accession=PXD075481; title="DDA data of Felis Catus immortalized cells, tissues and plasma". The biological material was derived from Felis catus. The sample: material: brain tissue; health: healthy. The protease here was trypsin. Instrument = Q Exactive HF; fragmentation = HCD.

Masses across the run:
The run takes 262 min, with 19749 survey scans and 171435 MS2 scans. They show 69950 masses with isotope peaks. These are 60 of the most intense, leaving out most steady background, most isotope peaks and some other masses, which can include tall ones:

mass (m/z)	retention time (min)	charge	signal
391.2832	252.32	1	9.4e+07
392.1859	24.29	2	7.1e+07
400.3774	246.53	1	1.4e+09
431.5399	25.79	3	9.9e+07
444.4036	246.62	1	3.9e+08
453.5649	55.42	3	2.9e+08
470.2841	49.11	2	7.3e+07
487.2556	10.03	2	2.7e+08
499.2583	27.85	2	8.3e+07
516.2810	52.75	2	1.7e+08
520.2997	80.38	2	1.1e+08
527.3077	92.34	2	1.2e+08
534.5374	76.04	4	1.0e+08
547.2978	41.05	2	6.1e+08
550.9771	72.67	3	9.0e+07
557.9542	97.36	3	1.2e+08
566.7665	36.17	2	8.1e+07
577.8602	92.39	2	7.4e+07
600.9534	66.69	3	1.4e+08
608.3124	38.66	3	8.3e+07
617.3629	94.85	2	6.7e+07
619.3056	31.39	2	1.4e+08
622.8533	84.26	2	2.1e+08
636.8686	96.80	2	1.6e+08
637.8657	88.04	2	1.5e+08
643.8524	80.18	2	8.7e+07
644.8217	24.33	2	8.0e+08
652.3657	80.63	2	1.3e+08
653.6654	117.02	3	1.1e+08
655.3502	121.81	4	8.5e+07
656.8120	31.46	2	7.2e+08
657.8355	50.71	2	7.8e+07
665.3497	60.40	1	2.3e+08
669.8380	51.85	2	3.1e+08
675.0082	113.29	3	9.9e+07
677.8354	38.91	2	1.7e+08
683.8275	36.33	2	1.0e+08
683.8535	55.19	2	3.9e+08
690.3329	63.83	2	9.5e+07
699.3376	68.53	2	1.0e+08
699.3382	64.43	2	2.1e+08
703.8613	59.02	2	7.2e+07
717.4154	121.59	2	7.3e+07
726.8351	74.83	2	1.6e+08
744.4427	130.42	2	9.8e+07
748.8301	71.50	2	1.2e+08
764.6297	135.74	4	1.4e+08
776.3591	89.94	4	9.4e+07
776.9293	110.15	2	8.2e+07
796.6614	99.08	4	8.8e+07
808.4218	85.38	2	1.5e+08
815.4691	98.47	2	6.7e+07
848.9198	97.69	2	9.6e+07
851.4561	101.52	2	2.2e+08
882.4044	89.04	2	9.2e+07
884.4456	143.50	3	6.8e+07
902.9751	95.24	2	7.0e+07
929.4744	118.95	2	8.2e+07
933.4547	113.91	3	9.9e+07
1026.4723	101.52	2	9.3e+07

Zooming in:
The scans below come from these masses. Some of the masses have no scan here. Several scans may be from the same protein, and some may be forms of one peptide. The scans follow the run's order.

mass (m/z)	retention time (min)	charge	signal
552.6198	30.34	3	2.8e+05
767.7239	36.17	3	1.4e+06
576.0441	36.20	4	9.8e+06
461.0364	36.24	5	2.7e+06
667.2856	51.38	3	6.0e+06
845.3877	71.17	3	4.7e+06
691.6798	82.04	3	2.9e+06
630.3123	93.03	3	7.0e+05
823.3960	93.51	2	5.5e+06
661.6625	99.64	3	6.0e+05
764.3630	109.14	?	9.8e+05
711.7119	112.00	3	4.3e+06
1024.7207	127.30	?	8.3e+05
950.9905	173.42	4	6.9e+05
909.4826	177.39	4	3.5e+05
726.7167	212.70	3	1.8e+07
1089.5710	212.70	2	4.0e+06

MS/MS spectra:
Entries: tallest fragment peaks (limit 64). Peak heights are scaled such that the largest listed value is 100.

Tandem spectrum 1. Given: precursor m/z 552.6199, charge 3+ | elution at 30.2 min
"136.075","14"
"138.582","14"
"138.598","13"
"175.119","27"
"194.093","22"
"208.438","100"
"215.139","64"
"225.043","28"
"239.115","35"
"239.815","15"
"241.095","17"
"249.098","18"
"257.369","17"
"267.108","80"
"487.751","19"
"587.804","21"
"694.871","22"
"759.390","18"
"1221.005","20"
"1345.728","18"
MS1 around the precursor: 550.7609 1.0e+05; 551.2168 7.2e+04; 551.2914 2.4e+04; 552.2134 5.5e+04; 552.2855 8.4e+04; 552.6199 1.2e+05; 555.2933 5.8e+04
Possible sequences:
1. HEITVTLQC(cam)AGNRR picked at isotope +1	good, 90%
Source protein: sulfite oxidase (SUOX, A0ABI7ZJ66)
Fragment matches: y1 at 175.119 | y8++ at 487.751 | y10++ at 587.804 | y12++ at 694.871 | y13++ at 759.390 | b2 at 267.108 | b2-H2O at 249.098 | a2 at 239.115 | int(IT) at 215.139

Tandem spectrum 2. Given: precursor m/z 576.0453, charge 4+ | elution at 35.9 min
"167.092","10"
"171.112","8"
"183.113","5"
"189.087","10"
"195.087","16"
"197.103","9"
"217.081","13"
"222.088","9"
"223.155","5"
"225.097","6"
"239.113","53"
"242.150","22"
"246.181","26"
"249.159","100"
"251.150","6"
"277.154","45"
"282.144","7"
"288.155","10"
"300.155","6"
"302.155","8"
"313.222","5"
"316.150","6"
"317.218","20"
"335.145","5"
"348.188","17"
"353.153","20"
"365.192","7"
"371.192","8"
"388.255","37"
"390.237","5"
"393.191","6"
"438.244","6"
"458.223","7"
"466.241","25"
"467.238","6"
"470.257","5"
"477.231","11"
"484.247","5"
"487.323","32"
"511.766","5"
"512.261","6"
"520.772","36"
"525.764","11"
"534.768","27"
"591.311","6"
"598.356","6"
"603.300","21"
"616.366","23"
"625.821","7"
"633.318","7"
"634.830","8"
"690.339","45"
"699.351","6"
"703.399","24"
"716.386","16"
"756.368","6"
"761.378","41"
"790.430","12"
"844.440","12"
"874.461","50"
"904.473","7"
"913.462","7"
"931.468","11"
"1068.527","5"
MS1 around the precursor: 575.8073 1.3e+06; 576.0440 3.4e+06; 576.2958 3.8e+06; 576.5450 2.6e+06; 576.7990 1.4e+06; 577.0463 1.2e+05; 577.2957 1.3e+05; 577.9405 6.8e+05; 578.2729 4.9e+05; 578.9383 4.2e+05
Possible sequences:
1. THNLHIQSHISENSSEVAAVK	firm, 99%
Source protein: Guanine deaminase (GDA, A0ABI7ZYE6)
Fragment matches: y2 at 246.181 | y3 at 317.218 | y4 at 388.255 | y5 at 487.323 | y6 at 616.366 | y7 at 703.399 | y8 at 790.430 | y9 at 904.473 | b2 at 239.113 | b3 at 353.153 | b4 at 466.241 | b5 at 603.300 | b5++ at 302.155 | b6 at 716.386 | b7 at 844.440 | b8 at 931.468 | b9 at 1068.527 | b9++ at 534.768 | b10++ at 591.311 | b11++ at 634.830 | b12++ at 699.351 | b13++ at 756.368 | y6-H2O at 598.356 | b3-H2O at 335.145 | b8-H2O at 913.462 | b9-H2O++ at 525.764 | b11-H2O++ at 625.821 | b12-H2O++ at 690.339 | a4 at 438.244 | int(VA) at 171.112 | int(SE-CO) at 189.087 | int(SH-CO) at 197.103 | int(SE) at 217.081 | int(LH-CO) at 223.155 | int(SH) at 225.097 | int(IQ) at 242.150 | int(LH) at 251.150 | int(EVA-H2O) at 282.144 | int(EVA) at 300.155 | int(SEV) at 316.150 | int(HNL) at 365.192 | int(EVAA) at 371.192

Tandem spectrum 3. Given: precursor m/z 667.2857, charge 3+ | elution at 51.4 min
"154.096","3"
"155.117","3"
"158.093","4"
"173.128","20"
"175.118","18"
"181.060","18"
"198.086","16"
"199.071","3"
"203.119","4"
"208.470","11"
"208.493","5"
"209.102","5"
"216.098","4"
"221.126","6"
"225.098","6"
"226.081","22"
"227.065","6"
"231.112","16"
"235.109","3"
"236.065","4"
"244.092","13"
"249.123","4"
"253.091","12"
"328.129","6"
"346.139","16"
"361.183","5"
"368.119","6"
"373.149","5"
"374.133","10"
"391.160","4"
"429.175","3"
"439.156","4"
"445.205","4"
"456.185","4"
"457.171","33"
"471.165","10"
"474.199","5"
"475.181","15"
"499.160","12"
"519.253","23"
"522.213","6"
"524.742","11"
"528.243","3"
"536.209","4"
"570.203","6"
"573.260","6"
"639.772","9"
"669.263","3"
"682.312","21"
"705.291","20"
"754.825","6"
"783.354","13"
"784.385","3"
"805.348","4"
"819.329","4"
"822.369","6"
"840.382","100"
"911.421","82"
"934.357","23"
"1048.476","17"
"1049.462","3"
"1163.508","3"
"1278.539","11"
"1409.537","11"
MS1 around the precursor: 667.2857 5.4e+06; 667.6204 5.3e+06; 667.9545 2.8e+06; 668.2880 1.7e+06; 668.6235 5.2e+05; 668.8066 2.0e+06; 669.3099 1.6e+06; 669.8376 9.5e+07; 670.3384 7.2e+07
Possible sequences:
1. QDFTVMDDHAGTYGTGER	firm, 99%
Source protein: Microtubule-associated protein (MAPT, A0ABI7XG37)
Fragment matches: y1 at 175.118 | y3 at 361.183 | y5 at 519.253 | y6 at 682.312 | y7 at 783.354 | y8 at 840.382 | y9 at 911.421 | y10 at 1048.476 | y10++ at 524.742 | y11 at 1163.508 | y12 at 1278.539 | y12++ at 639.772 | y13++ at 705.291 | y14++ at 754.825 | y15++ at 805.348 | b2 at 244.092 | b3 at 391.160 | y1-NH3 at 158.093 | y4-NH3 at 445.205 | y8-H2O at 822.369 | b2-H2O at 226.081 | b2-NH3 at 227.065 | b3-H2O at 373.149 | b3-NH3 at 374.133 | b4-H2O at 474.199 | b4-NH3 at 475.181 | b5-H2O at 573.260 | b7-H2O at 819.329 | b8-H2O at 934.357 | b9-H2O++ at 536.209 | a2 at 216.098 | int(HA) at 209.102 | int(FT-CO) at 221.126 | int(DH-CO) at 225.098 | int(FT-H2O) at 231.112 | int(FT) at 249.123 | int(DH) at 253.091 | int(VMD) at 346.139 | int(DDH) at 368.119 | int(DDHA) at 439.156 | int(MDDH) at 499.160

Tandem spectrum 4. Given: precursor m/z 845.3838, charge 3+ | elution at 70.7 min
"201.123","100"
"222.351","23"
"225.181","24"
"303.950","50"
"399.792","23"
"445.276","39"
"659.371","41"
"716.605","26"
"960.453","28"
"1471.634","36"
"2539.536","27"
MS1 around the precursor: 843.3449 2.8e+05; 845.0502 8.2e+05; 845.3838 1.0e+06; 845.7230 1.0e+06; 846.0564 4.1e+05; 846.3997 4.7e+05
Possible sequences:
1. DLPSQGSYTLMQDHEGDVDQGLK picked at isotope +1	tentative, 45%
2. DLPSQ(deam)GSYTLMQDHEGDVDQGLK	speculative, 10%
The 1 Da shift has two readings: isotope or deamidation.
Source protein: Microtubule-associated protein (MAPT, A0ABI7XG37), if the peptide is right
Fragment matches (first sequence): y4 at 445.276 | y6 at 659.371 | y9 at 960.453 | y13 at 1471.634 | a2 at 201.123

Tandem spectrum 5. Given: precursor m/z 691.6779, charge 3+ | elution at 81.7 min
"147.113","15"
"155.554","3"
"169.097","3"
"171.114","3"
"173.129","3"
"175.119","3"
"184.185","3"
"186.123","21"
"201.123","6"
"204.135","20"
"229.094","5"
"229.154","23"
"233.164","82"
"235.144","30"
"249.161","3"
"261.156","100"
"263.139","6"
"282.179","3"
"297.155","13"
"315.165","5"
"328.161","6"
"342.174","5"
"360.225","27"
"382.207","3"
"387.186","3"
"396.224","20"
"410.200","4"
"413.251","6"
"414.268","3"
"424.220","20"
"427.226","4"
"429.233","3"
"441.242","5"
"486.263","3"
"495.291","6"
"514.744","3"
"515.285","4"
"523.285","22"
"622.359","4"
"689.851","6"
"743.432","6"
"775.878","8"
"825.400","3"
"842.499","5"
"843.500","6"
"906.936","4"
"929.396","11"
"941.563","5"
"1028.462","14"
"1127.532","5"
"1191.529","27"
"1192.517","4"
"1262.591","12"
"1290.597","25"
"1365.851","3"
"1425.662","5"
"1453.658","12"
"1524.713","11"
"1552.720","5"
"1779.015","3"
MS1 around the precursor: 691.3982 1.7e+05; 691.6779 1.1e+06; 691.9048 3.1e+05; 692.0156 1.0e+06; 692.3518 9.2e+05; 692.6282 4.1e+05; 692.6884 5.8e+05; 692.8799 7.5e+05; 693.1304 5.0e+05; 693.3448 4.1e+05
Possible sequences:
1. FLYVGDDRNIEEVYVGGK	firm, 99%
Source protein: Guanine deaminase (GDA, A0ABI7ZYE6)
Fragment matches: y1 at 147.113 | y2 at 204.135 | y4 at 360.225 | y6 at 622.359 | y12++ at 689.851 | y15++ at 825.400 | b2 at 261.156 | b3 at 424.220 | b4 at 523.285 | b13++ at 775.878 | b15++ at 906.936 | y2-H2O at 186.123 | a2 at 233.164 | a3 at 396.224 | int(YV-CO) at 235.144 | int(YV) at 263.139

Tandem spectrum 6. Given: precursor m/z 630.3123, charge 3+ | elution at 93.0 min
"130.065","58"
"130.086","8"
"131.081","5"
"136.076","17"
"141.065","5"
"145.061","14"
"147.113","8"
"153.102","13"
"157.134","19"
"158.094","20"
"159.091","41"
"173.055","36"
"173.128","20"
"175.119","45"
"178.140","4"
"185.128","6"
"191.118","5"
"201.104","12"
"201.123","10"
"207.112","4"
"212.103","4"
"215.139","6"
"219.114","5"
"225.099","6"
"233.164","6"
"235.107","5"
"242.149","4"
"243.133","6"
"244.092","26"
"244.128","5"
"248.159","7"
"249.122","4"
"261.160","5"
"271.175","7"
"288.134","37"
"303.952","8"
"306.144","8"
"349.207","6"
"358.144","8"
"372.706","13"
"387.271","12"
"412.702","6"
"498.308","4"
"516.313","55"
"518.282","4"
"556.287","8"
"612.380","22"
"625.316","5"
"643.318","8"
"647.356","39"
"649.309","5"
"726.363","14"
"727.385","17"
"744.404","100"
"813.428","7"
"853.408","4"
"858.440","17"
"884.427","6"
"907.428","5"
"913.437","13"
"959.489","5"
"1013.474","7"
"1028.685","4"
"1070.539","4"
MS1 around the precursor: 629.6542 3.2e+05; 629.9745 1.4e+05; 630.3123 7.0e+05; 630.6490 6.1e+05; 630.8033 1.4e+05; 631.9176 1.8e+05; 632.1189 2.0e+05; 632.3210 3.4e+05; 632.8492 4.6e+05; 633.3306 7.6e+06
Possible sequences:
1. GTFIHSTWTNPMEVLR	firm, 99%
Source protein: Guanine deaminase (GDA, A0ABI7ZYE6)
Fragment matches: y1 at 175.119 | y3 at 387.271 | y4 at 516.313 | y5 at 647.356 | y6 at 744.404 | y6++ at 372.706 | y7 at 858.440 | y8 at 959.489 | b3 at 306.144 | b5 at 556.287 | b6 at 643.318 | y1-NH3 at 158.094 | y2-NH3 at 271.175 | y6-NH3 at 727.385 | b2-H2O at 141.065 | b3-H2O at 288.134 | b9-H2O at 1013.474 | a2 at 131.081 | int(NP) at 212.103 | int(HS) at 225.099 | int(FI-CO) at 233.164 | int(TF) at 249.122 | int(FI) at 261.160 | int(PME) at 358.144 | imm W at 159.091

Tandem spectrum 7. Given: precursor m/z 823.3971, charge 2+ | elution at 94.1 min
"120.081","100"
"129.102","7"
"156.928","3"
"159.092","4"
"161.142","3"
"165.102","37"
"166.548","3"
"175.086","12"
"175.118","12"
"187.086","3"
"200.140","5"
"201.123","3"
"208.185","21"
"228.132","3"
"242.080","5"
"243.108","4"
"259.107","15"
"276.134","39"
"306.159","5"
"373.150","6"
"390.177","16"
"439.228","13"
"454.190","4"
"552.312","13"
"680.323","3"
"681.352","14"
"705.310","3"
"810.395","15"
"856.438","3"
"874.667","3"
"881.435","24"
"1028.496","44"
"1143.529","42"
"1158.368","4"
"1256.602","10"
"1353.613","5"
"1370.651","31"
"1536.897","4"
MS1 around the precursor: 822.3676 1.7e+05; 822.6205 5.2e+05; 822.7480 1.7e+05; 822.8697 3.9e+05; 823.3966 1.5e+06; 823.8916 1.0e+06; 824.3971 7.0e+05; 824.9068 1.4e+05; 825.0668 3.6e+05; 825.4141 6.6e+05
Possible sequences:
1. FQNLDFAEEIYTR	firm, 99%
Source protein: Guanine deaminase (GDA, A0ABI7ZYE6)
Fragment matches: y1 at 175.118 | y3 at 439.228 | y4 at 552.312 | y5 at 681.352 | y6 at 810.395 | y7 at 881.435 | y8 at 1028.496 | y9 at 1143.529 | y10 at 1256.602 | b2 at 276.134 | b3 at 390.177 | b2-NH3 at 259.107 | b3-NH3 at 373.150 | b11-NH3 at 1353.613 | int(NL-CO) at 200.140 | int(NL) at 228.132 | int(QN) at 243.108 | imm F at 120.081

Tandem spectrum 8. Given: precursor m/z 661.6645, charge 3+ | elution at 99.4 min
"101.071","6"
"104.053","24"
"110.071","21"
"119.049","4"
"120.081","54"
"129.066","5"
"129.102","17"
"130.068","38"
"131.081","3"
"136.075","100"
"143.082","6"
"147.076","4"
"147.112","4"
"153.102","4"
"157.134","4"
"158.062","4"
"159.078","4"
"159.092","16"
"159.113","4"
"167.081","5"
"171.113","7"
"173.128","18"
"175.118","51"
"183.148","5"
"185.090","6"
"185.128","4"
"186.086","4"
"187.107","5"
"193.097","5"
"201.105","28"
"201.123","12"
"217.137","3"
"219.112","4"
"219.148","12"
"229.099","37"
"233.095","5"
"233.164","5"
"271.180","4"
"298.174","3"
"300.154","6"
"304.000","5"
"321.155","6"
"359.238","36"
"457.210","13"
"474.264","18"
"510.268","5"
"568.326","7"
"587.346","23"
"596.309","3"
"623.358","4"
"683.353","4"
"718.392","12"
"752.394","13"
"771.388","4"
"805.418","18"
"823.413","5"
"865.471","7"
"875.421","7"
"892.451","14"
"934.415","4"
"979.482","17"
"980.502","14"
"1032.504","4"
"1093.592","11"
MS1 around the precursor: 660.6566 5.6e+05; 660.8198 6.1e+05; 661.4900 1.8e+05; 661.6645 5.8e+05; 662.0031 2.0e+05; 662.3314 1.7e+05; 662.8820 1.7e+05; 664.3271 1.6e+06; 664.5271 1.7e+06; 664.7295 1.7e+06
Possible sequences:
1. IGLGTDVAGGYSSSMLDAIR	good, 90%
Source protein: Guanine deaminase (GDA, A0ABI7ZYE6)
Fragment matches: y1 at 175.118 | y3 at 359.238 | y4 at 474.264 | y5 at 587.346 | y6 at 718.392 | y7 at 805.418 | y8 at 892.451 | y9 at 979.482 | b2 at 171.113 | y8-NH3 at 875.421 | b2-H2O at 153.102 | int(AG-CO) at 101.071 | int(AG) at 129.066 | int(AI-CO) at 157.134 | int(AI) at 185.128 | int(AGG) at 186.086 | int(LDA) at 300.154 | imm M at 104.053 | imm Y at 136.075

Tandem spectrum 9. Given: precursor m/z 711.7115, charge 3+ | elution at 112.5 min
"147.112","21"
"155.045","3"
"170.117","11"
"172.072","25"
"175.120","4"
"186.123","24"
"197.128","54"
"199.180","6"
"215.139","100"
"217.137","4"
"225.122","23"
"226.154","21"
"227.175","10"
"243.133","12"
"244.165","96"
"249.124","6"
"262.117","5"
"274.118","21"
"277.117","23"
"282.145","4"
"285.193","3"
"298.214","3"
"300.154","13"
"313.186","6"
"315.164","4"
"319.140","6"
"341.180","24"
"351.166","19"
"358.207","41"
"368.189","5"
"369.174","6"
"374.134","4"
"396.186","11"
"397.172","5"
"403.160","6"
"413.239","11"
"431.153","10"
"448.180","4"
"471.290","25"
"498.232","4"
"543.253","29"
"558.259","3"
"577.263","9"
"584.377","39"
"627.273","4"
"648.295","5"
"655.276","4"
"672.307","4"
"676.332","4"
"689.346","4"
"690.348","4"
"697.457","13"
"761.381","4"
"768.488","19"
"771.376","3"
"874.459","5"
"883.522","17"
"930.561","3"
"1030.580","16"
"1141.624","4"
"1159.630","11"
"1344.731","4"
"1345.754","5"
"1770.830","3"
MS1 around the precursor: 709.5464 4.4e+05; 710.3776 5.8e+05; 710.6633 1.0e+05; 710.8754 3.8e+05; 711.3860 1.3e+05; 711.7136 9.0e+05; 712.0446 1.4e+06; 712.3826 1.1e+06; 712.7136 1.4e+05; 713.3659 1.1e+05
Possible sequences:
1. EIGNFEVGKEFDALLINPK	firm, 99%
Source protein: Guanine deaminase (GDA, A0ABI7ZYE6)
Fragment matches: y1 at 147.112 | y2 at 244.165 | y3 at 358.207 | y4 at 471.290 | y5 at 584.377 | y6 at 697.457 | y7 at 768.488 | y8 at 883.522 | y9 at 1030.580 | y10 at 1159.630 | y12 at 1344.731 | b2 at 243.133 | b3 at 300.154 | y2-H2O at 226.154 | y3-NH3 at 341.180 | y10-H2O at 1141.624 | b2-H2O at 225.122 | b3-H2O at 282.145 | b4-H2O at 396.186 | b4-NH3 at 397.172 | b5-H2O at 543.253 | a2 at 215.139 | int(GN) at 172.072 | int(GK) at 186.123 | int(LL-CO) at 199.180 | int(LL) at 227.175 | int(FE-CO) at 249.124 | int(NF) at 262.117 | int(FE) at 277.117 | int(VGK) at 285.193 | int(ALL) at 298.214 | int(GKE) at 315.164 | int(GNF) at 319.140 | int(DALL) at 413.239 | int(GNFE) at 448.180

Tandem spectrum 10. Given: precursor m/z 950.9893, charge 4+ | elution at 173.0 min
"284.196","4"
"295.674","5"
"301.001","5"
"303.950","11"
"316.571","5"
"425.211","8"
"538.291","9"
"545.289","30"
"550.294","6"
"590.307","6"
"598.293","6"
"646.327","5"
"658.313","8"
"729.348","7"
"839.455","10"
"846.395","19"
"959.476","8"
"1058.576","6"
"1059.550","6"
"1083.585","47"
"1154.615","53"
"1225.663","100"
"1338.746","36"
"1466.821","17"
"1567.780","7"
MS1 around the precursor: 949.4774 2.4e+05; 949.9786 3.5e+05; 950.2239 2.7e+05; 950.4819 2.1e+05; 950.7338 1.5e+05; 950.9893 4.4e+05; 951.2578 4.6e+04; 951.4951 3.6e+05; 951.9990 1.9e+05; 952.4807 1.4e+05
Possible sequences: no reliable match

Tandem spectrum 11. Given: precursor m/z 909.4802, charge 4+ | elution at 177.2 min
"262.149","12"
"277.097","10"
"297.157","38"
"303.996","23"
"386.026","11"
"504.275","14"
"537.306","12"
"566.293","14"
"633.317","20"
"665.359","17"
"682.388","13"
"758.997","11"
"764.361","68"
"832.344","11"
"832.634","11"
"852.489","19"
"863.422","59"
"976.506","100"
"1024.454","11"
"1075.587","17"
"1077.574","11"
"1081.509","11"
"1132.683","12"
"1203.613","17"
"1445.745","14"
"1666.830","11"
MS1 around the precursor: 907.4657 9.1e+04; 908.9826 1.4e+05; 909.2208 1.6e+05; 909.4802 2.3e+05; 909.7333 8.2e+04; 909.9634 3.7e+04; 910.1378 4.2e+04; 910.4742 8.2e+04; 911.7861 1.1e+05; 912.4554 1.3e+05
Possible sequences:
1. QLGNLGVLGITAPAQYGGSGLGYLEQVLVMEEISR picked at isotope +2	good, 85%
Source protein: Isovaleryl-CoA dehydrogenase, mitochondrial (IVD, A0ABI7Y7Z3)
Fragment matches: y2 at 262.149 | y4 at 504.275 | y5 at 633.317 | y6 at 764.361 | y7 at 863.422 | y8 at 976.506 | y9 at 1075.587 | y12 at 1445.745 | b7 at 682.388 | b9 at 852.489 | b6-NH3 at 566.293 | b7-NH3 at 665.359

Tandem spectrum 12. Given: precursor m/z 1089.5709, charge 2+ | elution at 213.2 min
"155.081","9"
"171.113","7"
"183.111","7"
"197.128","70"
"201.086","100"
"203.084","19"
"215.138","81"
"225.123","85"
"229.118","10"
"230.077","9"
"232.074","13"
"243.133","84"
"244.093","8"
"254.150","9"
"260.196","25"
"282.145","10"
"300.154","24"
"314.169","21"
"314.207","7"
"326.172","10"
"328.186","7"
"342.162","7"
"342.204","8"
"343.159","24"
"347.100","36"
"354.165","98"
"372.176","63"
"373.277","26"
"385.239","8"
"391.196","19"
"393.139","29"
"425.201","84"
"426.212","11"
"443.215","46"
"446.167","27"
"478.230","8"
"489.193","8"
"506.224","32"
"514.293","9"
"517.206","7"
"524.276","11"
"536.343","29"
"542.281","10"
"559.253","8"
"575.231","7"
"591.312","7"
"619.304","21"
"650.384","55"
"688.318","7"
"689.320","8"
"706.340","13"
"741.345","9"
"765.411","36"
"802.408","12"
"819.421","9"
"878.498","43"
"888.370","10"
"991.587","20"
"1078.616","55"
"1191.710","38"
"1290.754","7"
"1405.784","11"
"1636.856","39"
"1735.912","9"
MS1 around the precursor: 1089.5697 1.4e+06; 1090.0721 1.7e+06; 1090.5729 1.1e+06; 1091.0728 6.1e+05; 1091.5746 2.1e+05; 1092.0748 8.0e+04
Possible sequences:
1. ELEAVCQDVLSLLDNYLIK	firm, 99%
Source protein: 14-3-3 domain-containing protein (YWHAG, A0ABI7WEA2)
Fragment matches: y2 at 260.196 | y3 at 373.277 | y4 at 536.343 | y5 at 650.384 | y6 at 765.411 | y7 at 878.498 | y8 at 991.587 | y9 at 1078.616 | y10 at 1191.710 | y11 at 1290.754 | y12 at 1405.784 | y14 at 1636.856 | y15 at 1735.912 | b2 at 243.133 | b3 at 372.176 | b4 at 443.215 | b5 at 542.281 | b8 at 888.370 | b2-H2O at 225.123 | b3-H2O at 354.165 | b4-H2O at 425.201 | b5-H2O at 524.276 | a2 at 215.138 | int(AV) at 171.113 | int(EA) at 201.086 | int(VC) at 203.084 | int(LD) at 229.118 | int(DN) at 230.077 | int(CQ) at 232.074 | int(QD) at 244.093 | int(EAV-H2O) at 282.145 | int(EAV) at 300.154 | int(LEA) at 314.169 | int(LSL) at 314.207 | int(DVL) at 328.186 | int(LLD) at 342.204 | int(QDV) at 343.159 | int(CQD) at 347.100 | int(NYL) at 391.196 | int(DNY) at 393.139 | int(VCQD) at 446.167 | int(LDNY) at 506.224

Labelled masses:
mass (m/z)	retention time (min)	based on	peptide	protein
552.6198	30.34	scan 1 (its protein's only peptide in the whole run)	HEITVTLQC(cam)AGNRR picked at isotope +1	SUOX (rests on one peptide)
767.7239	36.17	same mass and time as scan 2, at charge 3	THNLHIQSHISENSSEVAAVK	GDA
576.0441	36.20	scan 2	THNLHIQSHISENSSEVAAVK	GDA
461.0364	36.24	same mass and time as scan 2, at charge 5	THNLHIQSHISENSSEVAAVK	GDA
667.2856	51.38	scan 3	QDFTVMDDHAGTYGTGER	MAPT
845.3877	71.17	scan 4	DLPSQGSYTLMQDHEGDVDQGLK picked at isotope +1 (only a guess)	MAPT, if the peptide is right
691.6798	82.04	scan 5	FLYVGDDRNIEEVYVGGK	GDA
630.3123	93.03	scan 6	GTFIHSTWTNPMEVLR	GDA
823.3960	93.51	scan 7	FQNLDFAEEIYTR	GDA
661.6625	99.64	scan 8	IGLGTDVAGGYSSSMLDAIR	GDA
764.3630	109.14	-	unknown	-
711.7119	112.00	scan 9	EIGNFEVGKEFDALLINPK	GDA
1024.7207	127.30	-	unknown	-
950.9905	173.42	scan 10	unknown	-
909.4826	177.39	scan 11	QLGNLGVLGITAPAQYGGSGLGYLEQVLVMEEISR picked at isotope +2	IVD
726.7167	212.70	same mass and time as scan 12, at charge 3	ELEAVCQDVLSLLDNYLIK	YWHAG
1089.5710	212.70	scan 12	ELEAVCQDVLSLLDNYLIK	YWHAG

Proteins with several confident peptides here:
- Scans 2, 5, 6, 7, 8 and 9: 6 peptides of Guanine deaminase (GDA, A0ABI7ZYE6). These scans cover residues 15-30, 114-126, 232-252, 325-344, 385-403 and 428-445 of its 454 residues.